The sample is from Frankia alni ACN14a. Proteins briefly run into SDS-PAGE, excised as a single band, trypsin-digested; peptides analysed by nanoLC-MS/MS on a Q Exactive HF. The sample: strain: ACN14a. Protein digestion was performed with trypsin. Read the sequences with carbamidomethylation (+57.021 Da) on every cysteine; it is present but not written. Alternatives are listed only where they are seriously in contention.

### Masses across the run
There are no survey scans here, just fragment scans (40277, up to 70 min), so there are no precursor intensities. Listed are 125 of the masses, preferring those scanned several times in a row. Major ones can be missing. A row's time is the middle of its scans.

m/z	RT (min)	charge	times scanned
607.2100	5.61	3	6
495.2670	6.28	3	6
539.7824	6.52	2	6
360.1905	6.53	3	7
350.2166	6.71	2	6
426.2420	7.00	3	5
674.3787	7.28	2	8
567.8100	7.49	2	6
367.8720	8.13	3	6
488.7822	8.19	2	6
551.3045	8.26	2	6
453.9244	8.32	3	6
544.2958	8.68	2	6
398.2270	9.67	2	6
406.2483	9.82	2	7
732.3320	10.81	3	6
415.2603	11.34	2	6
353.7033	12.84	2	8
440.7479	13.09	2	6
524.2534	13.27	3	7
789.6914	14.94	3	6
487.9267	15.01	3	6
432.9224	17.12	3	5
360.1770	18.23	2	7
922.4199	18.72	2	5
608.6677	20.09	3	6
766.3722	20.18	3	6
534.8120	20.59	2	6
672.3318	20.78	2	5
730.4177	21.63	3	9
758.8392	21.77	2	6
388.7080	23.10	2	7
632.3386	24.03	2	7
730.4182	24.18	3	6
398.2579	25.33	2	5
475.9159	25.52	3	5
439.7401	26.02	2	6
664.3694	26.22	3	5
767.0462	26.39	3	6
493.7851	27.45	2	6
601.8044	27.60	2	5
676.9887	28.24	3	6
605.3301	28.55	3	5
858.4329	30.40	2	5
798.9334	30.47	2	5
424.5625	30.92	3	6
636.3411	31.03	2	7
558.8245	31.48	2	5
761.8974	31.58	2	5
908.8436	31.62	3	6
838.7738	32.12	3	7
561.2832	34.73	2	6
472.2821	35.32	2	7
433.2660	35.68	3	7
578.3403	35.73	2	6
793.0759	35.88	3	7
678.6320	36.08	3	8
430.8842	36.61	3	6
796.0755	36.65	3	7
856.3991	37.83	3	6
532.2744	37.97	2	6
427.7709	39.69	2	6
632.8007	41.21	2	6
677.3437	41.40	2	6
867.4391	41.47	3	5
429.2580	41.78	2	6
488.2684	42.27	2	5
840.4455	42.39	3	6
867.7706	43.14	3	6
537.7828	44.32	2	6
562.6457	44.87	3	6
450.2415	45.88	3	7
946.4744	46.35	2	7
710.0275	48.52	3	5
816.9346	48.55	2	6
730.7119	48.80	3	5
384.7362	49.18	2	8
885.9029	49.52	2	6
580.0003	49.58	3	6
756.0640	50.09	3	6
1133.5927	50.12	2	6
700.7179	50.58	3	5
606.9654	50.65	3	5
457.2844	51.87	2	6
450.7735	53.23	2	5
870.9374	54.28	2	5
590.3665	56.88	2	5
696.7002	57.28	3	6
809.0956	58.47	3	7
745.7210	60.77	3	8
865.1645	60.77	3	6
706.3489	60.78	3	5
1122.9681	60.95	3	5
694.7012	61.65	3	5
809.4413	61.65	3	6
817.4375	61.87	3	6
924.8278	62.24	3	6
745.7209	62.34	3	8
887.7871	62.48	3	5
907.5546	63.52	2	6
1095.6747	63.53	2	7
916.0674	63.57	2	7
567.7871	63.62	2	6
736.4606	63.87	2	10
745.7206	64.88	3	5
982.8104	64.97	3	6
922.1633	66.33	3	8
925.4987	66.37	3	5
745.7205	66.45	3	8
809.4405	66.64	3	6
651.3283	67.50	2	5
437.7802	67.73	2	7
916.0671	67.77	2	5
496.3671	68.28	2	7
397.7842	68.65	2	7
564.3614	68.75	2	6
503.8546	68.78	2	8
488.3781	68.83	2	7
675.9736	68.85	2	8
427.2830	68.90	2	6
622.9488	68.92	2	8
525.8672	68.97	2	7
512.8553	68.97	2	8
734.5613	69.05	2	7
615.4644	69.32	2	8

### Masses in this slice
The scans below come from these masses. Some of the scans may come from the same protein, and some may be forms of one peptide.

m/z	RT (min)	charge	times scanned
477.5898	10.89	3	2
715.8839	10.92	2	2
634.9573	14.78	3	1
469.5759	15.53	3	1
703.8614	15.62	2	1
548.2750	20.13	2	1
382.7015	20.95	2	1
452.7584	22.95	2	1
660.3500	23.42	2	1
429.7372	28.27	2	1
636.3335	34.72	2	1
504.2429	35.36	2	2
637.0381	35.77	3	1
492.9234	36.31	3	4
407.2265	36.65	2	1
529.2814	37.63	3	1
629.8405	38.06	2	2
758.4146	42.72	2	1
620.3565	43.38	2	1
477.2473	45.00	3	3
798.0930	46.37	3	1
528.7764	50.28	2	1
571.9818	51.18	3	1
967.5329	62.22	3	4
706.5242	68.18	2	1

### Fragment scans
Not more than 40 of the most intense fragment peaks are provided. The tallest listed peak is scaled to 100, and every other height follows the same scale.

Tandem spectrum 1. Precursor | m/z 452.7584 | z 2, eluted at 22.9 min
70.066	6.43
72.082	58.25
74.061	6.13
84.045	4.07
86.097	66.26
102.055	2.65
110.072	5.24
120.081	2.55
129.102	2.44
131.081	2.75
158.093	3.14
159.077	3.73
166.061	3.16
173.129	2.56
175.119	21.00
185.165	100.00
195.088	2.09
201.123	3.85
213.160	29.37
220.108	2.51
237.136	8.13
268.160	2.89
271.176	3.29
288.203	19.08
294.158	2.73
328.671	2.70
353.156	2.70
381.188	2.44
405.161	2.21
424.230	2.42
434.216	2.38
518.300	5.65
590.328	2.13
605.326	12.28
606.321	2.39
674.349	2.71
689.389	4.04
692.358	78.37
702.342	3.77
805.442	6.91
Plausible peptides: {"VLSSTEIR": "confident"}
Explained peaks:
* 185.165 = a(2)
* 692.358 = y(6)
* 86.097 = imm. L/I
* 72.082 = imm. V
* 213.160 = b(2)
* 175.119 = y(1)
* 288.203 = y(2)
* 605.326 = y(5)
* 805.442 = y(7)
* 74.061 = imm. T
* 84.045 = imm. E-H2O
* 201.123 = int. LS
* 271.176 = y(2)-NH3
* 158.093 = y(1)-NH3
* 294.158 = y(5)-H2O^2
* 674.349 = y(6)-H2O
* 102.055 = imm. E
* 173.129 = int. LS-CO
* 405.161 = int. SSTE

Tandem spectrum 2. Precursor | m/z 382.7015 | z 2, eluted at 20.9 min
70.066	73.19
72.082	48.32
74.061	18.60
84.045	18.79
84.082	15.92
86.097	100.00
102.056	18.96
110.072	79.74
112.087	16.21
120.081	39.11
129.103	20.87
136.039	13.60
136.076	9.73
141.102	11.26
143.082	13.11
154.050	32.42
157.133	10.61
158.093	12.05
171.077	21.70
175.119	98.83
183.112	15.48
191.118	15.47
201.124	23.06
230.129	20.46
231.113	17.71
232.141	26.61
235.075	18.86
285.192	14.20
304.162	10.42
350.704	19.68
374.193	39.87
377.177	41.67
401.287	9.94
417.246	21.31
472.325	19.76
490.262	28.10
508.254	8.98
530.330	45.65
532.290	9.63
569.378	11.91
Plausible peptides: unknown

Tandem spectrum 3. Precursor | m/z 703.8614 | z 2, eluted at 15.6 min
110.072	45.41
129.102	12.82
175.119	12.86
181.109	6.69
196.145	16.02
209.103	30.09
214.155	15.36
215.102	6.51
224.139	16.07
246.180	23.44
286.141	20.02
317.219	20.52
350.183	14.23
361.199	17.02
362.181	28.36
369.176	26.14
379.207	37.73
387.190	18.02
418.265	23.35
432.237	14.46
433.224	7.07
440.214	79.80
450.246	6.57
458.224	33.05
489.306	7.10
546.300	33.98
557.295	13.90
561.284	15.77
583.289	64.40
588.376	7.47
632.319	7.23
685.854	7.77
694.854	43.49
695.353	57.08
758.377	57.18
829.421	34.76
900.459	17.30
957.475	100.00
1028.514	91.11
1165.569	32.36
Plausible peptides: {"QIHAGAAPDAATGAR": "confident"}
Explained peaks:
* 957.475 = y(11)
* 1028.514 = y(12)
* 583.289 = y(13)^2
* 758.377 = y(8)
* 695.353 = p-NH3^2
* 110.072 = imm. H
* 694.854 = p-H2O^2
* 379.207 = b(3)
* 829.421 = y(9)
* 546.300 = y(6)
* 458.224 = b(10)-NH3^2
* 1165.569 = y(13)
* 209.103 = int. HA
* 362.181 = b(3)-NH3
* 900.459 = y(10)
* 361.199 = b(3)-H2O
* 224.139 = b(2)-H2O
* 561.284 = b(6)-NH3
* 214.155 = a(2)
* 432.237 = b(4)-H2O
* 175.119 = y(1)
* 632.319 = b(7)-NH3
* 433.224 = b(4)-NH3
* 181.109 = int. HA-CO
* 450.246 = b(4)

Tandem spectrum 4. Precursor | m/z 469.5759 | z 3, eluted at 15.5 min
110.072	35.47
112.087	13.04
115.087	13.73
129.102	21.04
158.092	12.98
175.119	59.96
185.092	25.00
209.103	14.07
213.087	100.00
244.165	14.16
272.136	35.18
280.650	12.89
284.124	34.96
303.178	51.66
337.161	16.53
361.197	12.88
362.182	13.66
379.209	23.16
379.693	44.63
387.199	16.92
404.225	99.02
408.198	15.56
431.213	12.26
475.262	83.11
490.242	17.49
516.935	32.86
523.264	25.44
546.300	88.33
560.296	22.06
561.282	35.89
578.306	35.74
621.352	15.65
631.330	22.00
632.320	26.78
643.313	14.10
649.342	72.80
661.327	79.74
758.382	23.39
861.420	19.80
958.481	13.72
Same neutral mass as scan 3, at another charge and at about the same time. Shared peaks include scan 3's b(3), y(1), y(6) and y(8).
Plausible peptides: {"QIHAGAAPDAATGAR": "confident"}
Explained peaks:
* 213.087 = int. PD
* 404.225 = y(4)
* 546.300 = y(6)
* 475.262 = y(5)
* 661.327 = y(7)
* 649.342 = b(7)
* 175.119 = y(1)
* 303.178 = y(3)
* 379.693 = y(8)^2
* 561.282 = b(6)-NH3
* 578.306 = b(6)
* 110.072 = imm. H
* 284.124 = int. APD
* 632.320 = b(7)-NH3
* 185.092 = int. PD-CO
* 758.382 = y(8)
* 379.209 = b(3)
* 560.296 = b(6)-H2O
* 631.330 = b(7)-H2O
* 861.420 = b(9)
* 490.242 = b(5)-NH3
* 387.199 = y(4)-NH3
* 337.161 = int. HAGA
* 643.313 = y(7)-H2O
* 209.103 = int. HA
* 362.182 = b(3)-NH3
* 112.087 = imm. R-NH3
* 158.092 = y(1)-NH3
* 280.650 = b(6)-H2O^2
* 361.197 = b(3)-H2O
* 431.213 = b(9)^2

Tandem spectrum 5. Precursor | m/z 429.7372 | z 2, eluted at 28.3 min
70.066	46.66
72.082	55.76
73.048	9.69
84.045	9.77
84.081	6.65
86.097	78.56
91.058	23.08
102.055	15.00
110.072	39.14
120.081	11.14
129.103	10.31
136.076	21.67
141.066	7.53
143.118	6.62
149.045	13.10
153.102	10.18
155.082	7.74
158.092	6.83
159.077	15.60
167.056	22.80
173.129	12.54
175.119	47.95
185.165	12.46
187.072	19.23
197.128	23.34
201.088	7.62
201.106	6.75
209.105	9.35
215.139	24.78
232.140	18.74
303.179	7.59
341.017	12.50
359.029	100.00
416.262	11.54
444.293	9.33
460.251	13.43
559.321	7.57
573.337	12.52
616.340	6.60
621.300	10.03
Plausible peptides: {"GEVILDGR": "confident"}
Explained peaks:
* 86.097 = imm. L/I
* 72.082 = imm. V
* 175.119 = y(1)
* 187.072 = b(2)
* 232.140 = y(2)
* 159.077 = a(2)
* 102.055 = imm. E
* 460.251 = y(4)
* 573.337 = y(5)
* 84.045 = imm. E-H2O
* 158.092 = y(1)-NH3

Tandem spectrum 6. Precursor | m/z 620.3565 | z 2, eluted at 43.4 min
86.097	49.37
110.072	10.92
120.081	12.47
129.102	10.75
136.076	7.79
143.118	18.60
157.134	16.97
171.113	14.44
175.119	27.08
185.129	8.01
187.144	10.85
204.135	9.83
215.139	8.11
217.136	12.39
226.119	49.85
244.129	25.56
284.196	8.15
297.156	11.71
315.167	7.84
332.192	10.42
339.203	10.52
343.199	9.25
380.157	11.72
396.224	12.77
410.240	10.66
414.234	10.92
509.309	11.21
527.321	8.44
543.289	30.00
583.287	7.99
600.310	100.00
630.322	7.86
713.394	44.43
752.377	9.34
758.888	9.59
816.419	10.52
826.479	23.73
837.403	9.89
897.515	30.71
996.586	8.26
Plausible peptides: {"GSVVALLGPNGAGK": "confident"}
Explained peaks:
* 600.310 = y(7)
* 226.119 = b(3)-H2O
* 86.097 = imm. L/I
* 713.394 = y(8)
* 897.515 = y(10)
* 543.289 = y(6)
* 244.129 = b(3)
* 826.479 = y(9)
* 143.118 = int. VA-CO
* 157.134 = int. AL-CO
* 171.113 = int. VA
* 396.224 = b(5)-H2O
* 509.309 = b(6)-H2O
* 414.234 = b(5)
* 129.102 = y(1)-H2O
* 332.192 = y(4)
* 204.135 = y(2)
* 343.199 = b(4)
* 527.321 = b(6)
* 996.586 = y(11)
* 284.196 = int. VAL
* 185.129 = int. AL
* 583.287 = y(7)-NH3
* 315.167 = y(4)-NH3

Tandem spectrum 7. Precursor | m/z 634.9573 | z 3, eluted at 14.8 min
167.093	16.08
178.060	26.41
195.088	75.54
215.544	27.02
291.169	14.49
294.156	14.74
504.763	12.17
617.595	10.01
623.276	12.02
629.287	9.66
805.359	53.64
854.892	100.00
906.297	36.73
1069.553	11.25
Plausible peptides: not identified

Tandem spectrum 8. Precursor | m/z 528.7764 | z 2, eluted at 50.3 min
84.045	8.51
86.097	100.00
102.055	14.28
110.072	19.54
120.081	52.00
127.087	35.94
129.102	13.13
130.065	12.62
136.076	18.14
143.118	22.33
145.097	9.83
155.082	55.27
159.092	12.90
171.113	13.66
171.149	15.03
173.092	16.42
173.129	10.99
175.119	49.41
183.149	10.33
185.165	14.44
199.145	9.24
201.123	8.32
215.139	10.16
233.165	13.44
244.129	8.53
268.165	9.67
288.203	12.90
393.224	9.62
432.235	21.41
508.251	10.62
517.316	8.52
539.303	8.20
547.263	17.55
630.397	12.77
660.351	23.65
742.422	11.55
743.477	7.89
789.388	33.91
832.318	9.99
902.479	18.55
Plausible peptides: {"GPLEIDWAR": "confident"}
Explained peaks:
* 86.097 = imm. L/I
* 155.082 = b(2)
* 175.119 = y(1)
* 127.087 = a(2)
* 789.388 = y(6)
* 660.351 = y(5)
* 432.235 = y(3)
* 902.479 = y(7)
* 547.263 = y(4)
* 102.055 = imm. E
* 159.092 = imm. W
* 268.165 = b(3)
* 84.045 = imm. E-H2O

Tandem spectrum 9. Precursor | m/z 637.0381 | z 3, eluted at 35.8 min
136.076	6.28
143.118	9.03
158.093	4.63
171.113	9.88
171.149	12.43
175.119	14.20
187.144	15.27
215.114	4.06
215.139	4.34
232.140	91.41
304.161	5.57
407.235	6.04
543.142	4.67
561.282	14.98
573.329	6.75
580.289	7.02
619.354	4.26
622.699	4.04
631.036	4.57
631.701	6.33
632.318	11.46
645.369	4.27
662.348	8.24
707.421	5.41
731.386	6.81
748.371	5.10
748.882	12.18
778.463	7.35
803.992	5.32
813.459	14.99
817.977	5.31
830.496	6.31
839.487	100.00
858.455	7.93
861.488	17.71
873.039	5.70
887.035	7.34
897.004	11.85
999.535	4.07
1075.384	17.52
Plausible peptides: {"VASGLLRPTRGEVILDGR": "probable"}
Explained peaks:
* 839.487 = b(16)^2
* 232.140 = y(2)
* 861.488 = y(16)-NH3^2
* 175.119 = y(1)
* 897.004 = y(17)-NH3^2
* 171.113 = b(2)
* 143.118 = a(2)
* 817.977 = y(15)-NH3^2
* 158.093 = y(1)-NH3
* 631.036 = p-H2O^3
* 619.354 = b(12)^2
* 215.114 = y(2)-NH3

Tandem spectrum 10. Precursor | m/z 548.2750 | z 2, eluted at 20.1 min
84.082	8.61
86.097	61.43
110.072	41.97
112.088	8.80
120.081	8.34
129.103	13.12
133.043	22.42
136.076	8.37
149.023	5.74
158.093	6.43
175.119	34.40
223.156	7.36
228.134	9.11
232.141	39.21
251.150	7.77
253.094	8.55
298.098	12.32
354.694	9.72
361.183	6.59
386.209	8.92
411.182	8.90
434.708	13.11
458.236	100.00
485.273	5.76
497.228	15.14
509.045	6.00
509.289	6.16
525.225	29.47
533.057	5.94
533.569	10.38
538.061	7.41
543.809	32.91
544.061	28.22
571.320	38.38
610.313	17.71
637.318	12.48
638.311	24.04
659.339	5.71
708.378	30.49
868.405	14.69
Plausible peptides: {"GGLCHIPEGR": "probable"}
Explained peaks:
* 458.236 = y(4)
* 86.097 = imm. L/I
* 110.072 = imm. H
* 232.141 = y(2)
* 571.320 = y(5)
* 175.119 = y(1)
* 708.378 = y(6)
* 525.225 = b(5)
* 638.311 = b(6)
* 133.043 = imm. C(cam)
* 610.313 = a(6)
* 497.228 = a(5)
* 868.405 = y(7)
* 434.708 = y(7)^2
* 298.098 = int. CH
* 354.694 = y(6)^2
* 228.134 = b(3)
* 411.182 = int. LCH
* 112.088 = imm. R-NH3
* 251.150 = int. HI
* 223.156 = int. HI-CO
* 361.183 = y(3)
* 158.093 = y(1)-NH3

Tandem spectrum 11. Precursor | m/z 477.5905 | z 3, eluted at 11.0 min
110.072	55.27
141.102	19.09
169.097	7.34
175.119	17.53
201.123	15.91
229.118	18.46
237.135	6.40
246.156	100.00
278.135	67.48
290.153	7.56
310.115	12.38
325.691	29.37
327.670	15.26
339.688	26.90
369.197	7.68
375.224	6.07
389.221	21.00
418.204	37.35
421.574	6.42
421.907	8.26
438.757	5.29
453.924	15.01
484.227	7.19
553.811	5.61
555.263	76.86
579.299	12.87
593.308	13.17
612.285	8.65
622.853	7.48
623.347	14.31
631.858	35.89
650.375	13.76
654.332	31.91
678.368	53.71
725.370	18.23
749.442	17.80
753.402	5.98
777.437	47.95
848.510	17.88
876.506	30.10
Plausible peptides: {"HRVEGVVVHGDAR": "confident"}
Explained peaks:
* 246.156 = y(2)
* 555.263 = y(5)
* 278.135 = y(5)^2
* 110.072 = imm. H
* 678.368 = b(6)
* 777.437 = b(7)
* 418.204 = y(4)
* 654.332 = y(6)
* 876.506 = b(8)
* 339.688 = b(6)^2
* 389.221 = b(7)^2
* 229.118 = int. VE
* 848.510 = a(8)
* 749.442 = a(7)
* 175.119 = y(1)
* 201.123 = int. VE-CO
* 327.670 = y(6)^2
* 650.375 = a(6)
* 593.308 = b(11)^2
* 579.299 = b(5)
* 310.115 = int. HGD
* 290.153 = b(5)^2
* 237.135 = int. VH
* 375.224 = b(3)-H2O
* 753.402 = y(7)
* 438.757 = b(8)^2

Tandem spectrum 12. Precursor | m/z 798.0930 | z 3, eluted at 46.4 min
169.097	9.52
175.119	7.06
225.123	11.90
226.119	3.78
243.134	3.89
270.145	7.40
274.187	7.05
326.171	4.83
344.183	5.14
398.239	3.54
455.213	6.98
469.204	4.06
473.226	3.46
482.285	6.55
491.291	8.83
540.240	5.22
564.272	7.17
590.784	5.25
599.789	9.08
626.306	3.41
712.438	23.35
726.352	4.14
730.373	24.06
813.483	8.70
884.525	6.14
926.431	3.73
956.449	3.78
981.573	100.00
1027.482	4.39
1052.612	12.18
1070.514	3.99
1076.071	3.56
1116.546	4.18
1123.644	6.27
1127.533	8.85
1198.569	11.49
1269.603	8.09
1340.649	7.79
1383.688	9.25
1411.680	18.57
Plausible peptides: {"(+42.01)-TVTETRPGGEGAAAAPATPVLEVR": "probable"}
Explained peaks:
* 981.573 = y(9)
* 730.373 = b(6)
* 712.438 = y(6)
* 1411.680 = b(15)
* 1052.612 = y(10)
* 225.123 = b(2)-H2O
* 1198.569 = b(12)
* 169.097 = int. AP
* 1383.688 = a(15)
* 599.789 = b(12)^2
* 1127.533 = b(11)
* 491.291 = y(9)^2
* 813.483 = y(7)
* 1269.603 = b(13)
* 1340.649 = b(14)
* 270.145 = int. PAT
* 564.272 = b(11)^2
* 175.119 = y(1)
* 274.187 = y(2)
* 455.213 = b(4)-H2O
* 482.285 = y(9)-H2O^2
* 1123.644 = y(11)
* 884.525 = y(8)
* 590.784 = b(12)-H2O^2
* 344.183 = b(3)
* 326.171 = b(3)-H2O
* 469.204 = int. PGGEGA
* 1070.514 = b(10)
* 243.134 = b(2)
* 398.239 = y(7)-H2O^2
* 473.226 = b(4)
* 626.306 = b(13)-H2O^2

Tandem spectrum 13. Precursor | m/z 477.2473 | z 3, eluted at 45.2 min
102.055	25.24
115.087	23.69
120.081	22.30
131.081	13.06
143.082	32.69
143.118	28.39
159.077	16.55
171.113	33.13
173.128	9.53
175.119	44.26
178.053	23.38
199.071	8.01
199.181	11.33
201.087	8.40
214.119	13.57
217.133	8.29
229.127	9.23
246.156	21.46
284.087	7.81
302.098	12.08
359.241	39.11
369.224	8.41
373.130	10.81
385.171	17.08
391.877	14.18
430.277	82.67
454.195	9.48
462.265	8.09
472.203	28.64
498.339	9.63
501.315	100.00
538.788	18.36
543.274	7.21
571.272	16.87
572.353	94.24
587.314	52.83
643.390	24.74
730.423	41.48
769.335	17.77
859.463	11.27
Plausible peptides: {"VAEGDVESAAAALAR": "confident"}
Explained peaks:
* 501.315 = y(5)
* 572.353 = y(6)
* 430.277 = y(4)
* 175.119 = y(1)
* 730.423 = y(8)
* 359.241 = y(3)
* 171.113 = b(2)
* 143.082 = int. AA
* 472.203 = b(5)
* 143.118 = a(2)
* 102.055 = imm. E
* 643.390 = y(7)
* 115.087 = int. AA-CO
* 246.156 = y(2)
* 769.335 = b(8)-H2O
* 571.272 = b(6)
* 159.077 = int. SA
* 214.119 = int. AAA
* 131.081 = int. SA-CO
* 302.098 = int. EGD
* 859.463 = y(9)
* 454.195 = b(5)-H2O
* 229.127 = y(2)-NH3
* 201.087 = int. AE
* 284.087 = int. EGD-H2O
* 543.274 = a(6)

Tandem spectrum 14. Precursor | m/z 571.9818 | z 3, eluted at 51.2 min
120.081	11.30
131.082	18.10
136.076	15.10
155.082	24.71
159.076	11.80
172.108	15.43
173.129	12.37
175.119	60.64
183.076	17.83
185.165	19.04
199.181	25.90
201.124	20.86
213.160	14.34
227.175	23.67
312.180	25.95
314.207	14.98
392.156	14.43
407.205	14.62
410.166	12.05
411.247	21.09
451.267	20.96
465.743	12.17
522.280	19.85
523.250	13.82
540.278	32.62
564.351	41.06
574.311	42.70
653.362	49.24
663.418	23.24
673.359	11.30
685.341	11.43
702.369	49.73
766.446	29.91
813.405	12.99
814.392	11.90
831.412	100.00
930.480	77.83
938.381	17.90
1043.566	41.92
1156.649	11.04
Plausible peptides: {"QAGTSLLLVEQYVHR": "confident"}
Explained peaks:
* 831.412 = y(6)
* 930.480 = y(7)
* 175.119 = y(1)
* 702.369 = y(5)
* 653.362 = b(7)-H2O
* 574.311 = y(4)
* 1043.566 = y(8)
* 540.278 = b(6)-H2O
* 766.446 = b(8)-H2O
* 312.180 = y(2)
* 199.181 = int. LL-CO
* 227.175 = int. LL
* 411.247 = y(3)
* 201.124 = int. SL
* 185.165 = int. LV-CO
* 131.082 = int. GT-CO
* 183.076 = b(2)-NH3
* 172.108 = a(2)
* 136.076 = imm. Y
* 314.207 = int. SLL
* 407.205 = y(6)-H2O^2
* 213.160 = int. LV
* 813.405 = y(6)-H2O
* 173.129 = int. SL-CO
* 465.743 = y(7)^2
* 814.392 = y(6)-NH3
* 159.076 = int. GT
* 685.341 = y(5)-NH3
* 1156.649 = y(9)
Further peaks fit a co-eluting peptide: TDPHATADELVLLYR (3+), giving y(3) 451.267, y(4) 564.351, y(5) 663.418, b(9) 938.381

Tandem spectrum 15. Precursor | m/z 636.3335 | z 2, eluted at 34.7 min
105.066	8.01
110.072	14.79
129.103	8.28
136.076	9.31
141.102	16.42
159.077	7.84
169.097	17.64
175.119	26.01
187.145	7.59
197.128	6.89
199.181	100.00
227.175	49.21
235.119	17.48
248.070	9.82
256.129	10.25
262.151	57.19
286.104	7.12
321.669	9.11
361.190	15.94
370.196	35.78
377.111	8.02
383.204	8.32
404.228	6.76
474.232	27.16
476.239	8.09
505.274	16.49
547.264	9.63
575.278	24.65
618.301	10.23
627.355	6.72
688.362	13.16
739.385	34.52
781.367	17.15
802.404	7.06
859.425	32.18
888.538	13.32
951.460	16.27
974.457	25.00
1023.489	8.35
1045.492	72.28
Plausible peptides: {"LIADGNLTPDSR": "confident"}
Explained peaks:
* 199.181 = a(2)
* 1045.492 = y(10)
* 262.151 = y(2)
* 227.175 = b(2)
* 859.425 = y(8)
* 474.232 = y(4)
* 175.119 = y(1)
* 974.457 = y(9)
* 575.278 = y(5)
* 688.362 = y(6)
* 802.404 = y(7)

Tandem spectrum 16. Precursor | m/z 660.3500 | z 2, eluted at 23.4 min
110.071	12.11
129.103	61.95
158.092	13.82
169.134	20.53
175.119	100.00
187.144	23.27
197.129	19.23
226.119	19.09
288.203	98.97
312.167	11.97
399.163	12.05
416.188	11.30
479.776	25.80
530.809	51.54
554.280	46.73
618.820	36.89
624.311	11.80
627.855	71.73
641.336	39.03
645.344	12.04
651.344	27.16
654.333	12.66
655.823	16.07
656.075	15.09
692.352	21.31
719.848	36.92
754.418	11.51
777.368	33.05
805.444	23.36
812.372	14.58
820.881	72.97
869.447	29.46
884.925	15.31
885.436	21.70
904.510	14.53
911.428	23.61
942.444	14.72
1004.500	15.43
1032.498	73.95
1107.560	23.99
Against scan 1, the neutral mass is about 415.18 Da heavier. Recurring here: scan 1's y(1), y(2), y(6) and y(7).
Plausible peptides: {"SGDRVLSSTEIR": "confident"}
Explained peaks:
* 175.119 = y(1)
* 288.203 = y(2)
* 1032.498 = b(10)
* 530.809 = y(9)^2
* 651.344 = p-H2O^2
* 805.444 = y(7)
* 885.436 = b(9)-H2O
* 692.352 = y(6)
* 1004.500 = a(10)
* 904.510 = y(8)
* 158.092 = y(1)-NH3
* 399.163 = b(4)-NH3
* 416.188 = b(4)

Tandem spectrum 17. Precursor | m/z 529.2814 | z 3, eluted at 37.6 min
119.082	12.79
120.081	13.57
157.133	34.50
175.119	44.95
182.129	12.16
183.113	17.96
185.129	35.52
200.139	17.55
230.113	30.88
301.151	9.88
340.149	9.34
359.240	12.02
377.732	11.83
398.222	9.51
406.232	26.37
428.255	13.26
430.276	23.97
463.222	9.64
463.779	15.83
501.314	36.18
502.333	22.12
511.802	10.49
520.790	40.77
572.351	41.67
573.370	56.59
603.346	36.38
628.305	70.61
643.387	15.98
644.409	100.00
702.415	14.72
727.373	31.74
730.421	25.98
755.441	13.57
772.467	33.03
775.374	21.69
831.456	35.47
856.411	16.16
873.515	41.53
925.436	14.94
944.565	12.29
Compared with scan 13, the neutral mass is about 156.10 Da heavier. Shared peaks include that scan's y(1), y(3), y(4), y(5), y(6), y(7) and y(8). Shifted by that mass: that scan's b(5) to 628.305 (b(6) here), b(6) to 727.373 (b(7) here).
Plausible peptides: {"RVAEGDVESAAAALAR": "confident"}
Explained peaks:
* 628.305 = b(6)
* 175.119 = y(1)
* 572.351 = y(6)
* 501.314 = y(5)
* 727.373 = b(7)
* 230.113 = int. SAA
* 730.421 = y(8)
* 430.276 = y(4)
* 856.411 = b(8)
* 643.387 = y(7)
* 925.436 = b(9)-H2O
* 120.081 = b(2)-NH3^2
* 359.240 = y(3)
* 301.151 = int. SAAA
* 463.222 = b(9)-H2O^2
Further peaks fit a co-eluting peptide: LATQAATLLR (2+), giving b(2) 185.129, y(4) 502.333, y(5) 573.370, y(6) 644.409, y(7) 772.467, y(8) 873.515

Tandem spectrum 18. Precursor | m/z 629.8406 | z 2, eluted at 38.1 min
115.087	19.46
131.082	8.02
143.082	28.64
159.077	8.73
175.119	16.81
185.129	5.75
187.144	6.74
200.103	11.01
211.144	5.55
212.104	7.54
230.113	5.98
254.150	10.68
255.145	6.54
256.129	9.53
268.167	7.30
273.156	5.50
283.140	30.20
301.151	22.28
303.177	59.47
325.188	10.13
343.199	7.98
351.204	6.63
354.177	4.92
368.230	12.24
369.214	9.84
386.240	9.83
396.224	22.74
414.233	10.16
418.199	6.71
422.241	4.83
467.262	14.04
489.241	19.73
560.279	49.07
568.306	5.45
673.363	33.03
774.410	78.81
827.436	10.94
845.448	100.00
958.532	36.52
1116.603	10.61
Plausible peptides: {"AAGTLATLAADGAR": "confident"}
Explained peaks:
* 845.448 = y(9)
* 774.410 = y(8)
* 303.177 = y(3)
* 560.279 = y(6)
* 958.532 = y(10)
* 673.363 = y(7)
* 283.140 = b(4)-H2O
* 143.082 = b(2)
* 396.224 = b(5)-H2O
* 301.151 = b(4)
* 489.241 = y(5)
* 115.087 = a(2)
* 175.119 = y(1)
* 467.262 = b(6)-H2O
* 200.103 = b(3)
* 827.436 = y(9)-H2O
* 1116.603 = y(12)
* 414.233 = b(5)
* 386.240 = a(5)
* 159.077 = int. GT
* 131.082 = int. GT-CO
* 343.199 = int. AGTL
* 212.104 = int. AGT-H2O
* 230.113 = int. AGT
* 185.129 = int. LA
* 273.156 = a(4)
* 568.306 = b(7)-H2O

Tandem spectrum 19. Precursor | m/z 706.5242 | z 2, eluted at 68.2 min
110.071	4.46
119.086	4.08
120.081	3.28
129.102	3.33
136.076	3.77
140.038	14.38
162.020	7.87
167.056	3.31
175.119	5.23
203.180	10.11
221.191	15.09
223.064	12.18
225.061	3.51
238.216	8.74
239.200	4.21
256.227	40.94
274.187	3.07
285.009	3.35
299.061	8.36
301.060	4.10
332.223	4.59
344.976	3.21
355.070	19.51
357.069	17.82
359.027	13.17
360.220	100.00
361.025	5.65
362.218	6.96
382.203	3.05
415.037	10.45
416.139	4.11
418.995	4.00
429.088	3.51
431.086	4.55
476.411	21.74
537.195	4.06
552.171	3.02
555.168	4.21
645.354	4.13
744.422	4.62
Plausible peptides: not identified

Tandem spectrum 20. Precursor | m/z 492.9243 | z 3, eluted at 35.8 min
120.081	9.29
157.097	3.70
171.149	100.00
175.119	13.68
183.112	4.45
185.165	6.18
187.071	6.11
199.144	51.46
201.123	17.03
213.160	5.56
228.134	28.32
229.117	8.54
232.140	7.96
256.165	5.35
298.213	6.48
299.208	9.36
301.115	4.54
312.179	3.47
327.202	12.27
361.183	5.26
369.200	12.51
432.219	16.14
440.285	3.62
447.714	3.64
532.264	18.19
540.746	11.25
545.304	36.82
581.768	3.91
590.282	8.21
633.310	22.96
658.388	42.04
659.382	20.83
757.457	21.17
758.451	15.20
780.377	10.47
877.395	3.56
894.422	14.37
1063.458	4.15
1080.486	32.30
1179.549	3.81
Plausible peptides: {"VVVVGENFTYGHR": "confident"}
Explained peaks:
* 171.149 = a(2)
* 199.144 = b(2)
* 1080.486 = y(9)
* 633.310 = y(5)
* 532.264 = y(4)
* 894.422 = y(7)
* 175.119 = y(1)
* 369.200 = y(3)
* 540.746 = y(9)^2
* 780.377 = y(6)
* 120.081 = imm. F
* 590.282 = y(10)^2
* 298.213 = b(3)
* 187.071 = int. GE
* 256.165 = int. VVG
* 301.115 = int. GEN
* 1063.458 = y(9)-NH3
* 581.768 = y(10)-NH3^2
* 1179.549 = y(10)
* 157.097 = int. VG
* 447.714 = y(7)^2
* 877.395 = y(7)-NH3
* 312.179 = y(2)

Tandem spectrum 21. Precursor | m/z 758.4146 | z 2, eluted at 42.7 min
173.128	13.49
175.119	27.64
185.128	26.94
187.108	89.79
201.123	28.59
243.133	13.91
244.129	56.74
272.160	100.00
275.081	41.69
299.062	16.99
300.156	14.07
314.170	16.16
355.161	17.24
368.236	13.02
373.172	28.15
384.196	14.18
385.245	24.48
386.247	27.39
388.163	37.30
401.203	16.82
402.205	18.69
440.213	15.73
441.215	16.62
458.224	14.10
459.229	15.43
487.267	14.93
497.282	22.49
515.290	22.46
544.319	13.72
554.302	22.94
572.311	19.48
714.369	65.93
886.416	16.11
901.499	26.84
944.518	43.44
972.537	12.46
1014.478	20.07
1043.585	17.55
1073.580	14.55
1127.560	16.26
Plausible peptides: {"VSGDLVSQQEILAR picked at isotope +1": "likely"}
Explained peaks:
* 187.108 = b(2)
* 244.129 = b(3)
* 944.518 = y(8)
* 373.172 = int. SGDL
* 175.119 = y(1)
* 1043.585 = y(9)

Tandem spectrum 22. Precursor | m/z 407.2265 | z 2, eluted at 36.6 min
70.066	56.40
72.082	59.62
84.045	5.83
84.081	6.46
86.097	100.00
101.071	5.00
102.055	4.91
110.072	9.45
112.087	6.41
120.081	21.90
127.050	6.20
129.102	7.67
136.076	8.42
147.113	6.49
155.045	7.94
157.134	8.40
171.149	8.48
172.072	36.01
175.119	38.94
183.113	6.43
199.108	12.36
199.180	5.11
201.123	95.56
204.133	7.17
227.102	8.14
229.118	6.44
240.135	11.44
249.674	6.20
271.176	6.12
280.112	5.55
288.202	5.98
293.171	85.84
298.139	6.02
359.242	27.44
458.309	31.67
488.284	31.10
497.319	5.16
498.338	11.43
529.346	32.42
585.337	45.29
Plausible peptides: {"DLPEALR": "likely", "DLPEAIR": "unlikely"}
Leucine and isoleucine cannot be told apart here.
Explained peaks (top candidate):
* 86.097 = imm. L/I
* 201.123 = a(2)
* 293.171 = y(5)^2
* 70.066 = imm. P
* 585.337 = y(5)
* 175.119 = y(1)
* 488.284 = y(4)
* 359.242 = y(3)
* 199.108 = int. PE-CO
* 227.102 = int. PE
* 229.118 = b(2)
* 112.087 = imm. R-NH3
* 271.176 = y(2)-NH3
* 298.139 = int. PEA
* 288.202 = y(2)
* 84.045 = imm. E-H2O
* 102.055 = imm. E

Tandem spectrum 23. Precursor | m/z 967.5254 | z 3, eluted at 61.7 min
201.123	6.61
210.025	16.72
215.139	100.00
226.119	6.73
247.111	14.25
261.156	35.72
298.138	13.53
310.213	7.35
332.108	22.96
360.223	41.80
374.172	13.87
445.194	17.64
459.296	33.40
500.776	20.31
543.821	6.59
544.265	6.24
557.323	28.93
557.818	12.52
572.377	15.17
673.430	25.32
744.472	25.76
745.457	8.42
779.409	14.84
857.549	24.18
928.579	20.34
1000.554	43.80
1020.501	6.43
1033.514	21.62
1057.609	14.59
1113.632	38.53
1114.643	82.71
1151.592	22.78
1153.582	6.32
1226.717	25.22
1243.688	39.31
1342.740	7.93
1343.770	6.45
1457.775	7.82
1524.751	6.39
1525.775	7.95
Plausible peptides: unknown
Seems to contain ions of: VM(+15.99)QTSKPLVIISEDVEGEALATLVVNK (3+), giving b(2) 247.111, y(2) 261.156, y(3) 360.223, y(5) 572.377, y(8) 857.549, y(9) 928.579, b(9) 1000.554, b(10) 1113.632, y(11) 1114.643, b(11) 1226.717, y(12) 1243.688, y(14) 1457.775

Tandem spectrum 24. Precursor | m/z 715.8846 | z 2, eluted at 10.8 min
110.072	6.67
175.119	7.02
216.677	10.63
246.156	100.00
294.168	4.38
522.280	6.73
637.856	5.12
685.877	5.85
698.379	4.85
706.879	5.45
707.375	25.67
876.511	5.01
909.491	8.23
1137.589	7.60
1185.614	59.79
The same neutral mass as scan 11, at another charge and at about the same time. The peaks in common include scan 11's b(8), y(1) and y(2).
Plausible peptides: {"HRVEGVVVHGDAR": "probable"}
Explained peaks:
* 246.156 = y(2)
* 1185.614 = b(11)
* 707.375 = p-NH3^2
* 909.491 = y(9)
* 175.119 = y(1)
* 522.280 = b(4)
* 110.072 = imm. H
* 706.879 = p-H2O^2
* 876.511 = b(8)
* 294.168 = b(2)

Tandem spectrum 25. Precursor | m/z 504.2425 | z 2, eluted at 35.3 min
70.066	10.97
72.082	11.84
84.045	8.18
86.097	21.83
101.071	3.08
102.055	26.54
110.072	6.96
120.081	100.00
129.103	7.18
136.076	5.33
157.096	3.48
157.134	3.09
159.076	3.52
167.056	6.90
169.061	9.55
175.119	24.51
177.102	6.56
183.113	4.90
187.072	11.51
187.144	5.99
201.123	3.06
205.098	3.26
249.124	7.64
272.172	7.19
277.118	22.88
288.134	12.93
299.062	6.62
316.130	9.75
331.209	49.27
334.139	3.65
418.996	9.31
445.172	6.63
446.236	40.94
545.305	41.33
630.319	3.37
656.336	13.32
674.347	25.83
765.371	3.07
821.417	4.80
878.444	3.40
Plausible peptides: {"EGFEVDGVR": "confident"}
Explained peaks:
* 120.081 = imm. F
* 331.209 = y(3)
* 545.305 = y(5)
* 446.236 = y(4)
* 102.055 = a(1)
* 674.347 = y(6)
* 175.119 = y(1)
* 277.118 = int. FE
* 656.336 = y(6)-H2O
* 72.082 = imm. V
* 187.072 = b(2)
* 316.130 = b(3)-H2O
* 169.061 = b(2)-H2O
* 84.045 = imm. E-H2O
* 249.124 = int. FE-CO
* 129.103 = int. GV-CO
* 445.172 = b(4)-H2O
* 177.102 = int. GF-CO
* 821.417 = y(7)
* 334.139 = b(3)
* 159.076 = a(2)
* 157.096 = int. GV
* 878.444 = y(8)
* 205.098 = int. GF

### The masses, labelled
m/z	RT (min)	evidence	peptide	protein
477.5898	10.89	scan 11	HRVEGVVVHGDAR	ribF
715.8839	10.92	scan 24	HRVEGVVVHGDAR	ribF
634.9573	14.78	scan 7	unlabelled	-
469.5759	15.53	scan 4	QIHAGAAPDAATGAR	metY
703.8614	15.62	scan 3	QIHAGAAPDAATGAR	metY
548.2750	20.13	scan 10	GGLCHIPEGR	livF
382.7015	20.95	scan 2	unlabelled	-
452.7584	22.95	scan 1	VLSSTEIR	ribF
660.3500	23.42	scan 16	SGDRVLSSTEIR	ribF
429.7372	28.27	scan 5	GEVILDGR	livF
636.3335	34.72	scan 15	LIADGNLTPDSR	Aminoglycoside phosphotransferase domain-containing protein (Q0RR31)
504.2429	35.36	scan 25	EGFEVDGVR	ribF
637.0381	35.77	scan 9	VASGLLRPTRGEVILDGR	livF
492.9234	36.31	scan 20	VVVVGENFTYGHR	ribF
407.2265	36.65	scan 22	DLPEALR (I or L uncertain)	Aminoglycoside phosphotransferase domain-containing protein (Q0RR31)
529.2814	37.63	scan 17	RVAEGDVESAAAALAR	ribF
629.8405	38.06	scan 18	AAGTLATLAADGAR	ribF
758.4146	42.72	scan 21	VSGDLVSQQEILAR picked at isotope +1 (uncertain)	Aminoglycoside phosphotransferase domain-containing protein (Q0RR31), if the peptide is right
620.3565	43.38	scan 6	GSVVALLGPNGAGK	livF
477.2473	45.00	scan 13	VAEGDVESAAAALAR	ribF
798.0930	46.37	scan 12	(+42.01)-TVTETRPGGEGAAAAPATPVLEVR	livF
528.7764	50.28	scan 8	GPLEIDWAR	Effector-associated domain-containing protein (Q0RF21)
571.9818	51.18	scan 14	QAGTSLLLVEQYVHR	livF
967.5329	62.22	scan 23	unlabelled	-
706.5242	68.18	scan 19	unlabelled	-

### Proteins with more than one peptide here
- Scans 1, 11, 13, 16, 17, 18, 20, 24 and 25: 8 peptides of Riboflavin biosynthesis protein (ribF, Q0RDS9). These scans cover residues 119-154, 158-169, 171-186 and 188-200 of its 309 residues.
- Scans 5, 6, 9, 10, 12 and 14: 6 peptides of High-affinity branched-chain amino acid transport protein (ABC superfamily, atp_bind) (livF, Q0RKF4). These scans cover residues 2-25, 47-60, 66-83, 96-105 and 198-212 of its 254 residues.
- Scans 15 and 22: 2 peptides of Aminoglycoside phosphotransferase domain-containing protein (FRAAL1332, Q0RR31). These scans cover residues 498-504 and 1108-1119 of its 1160 residues. Scan 21 may belong here too.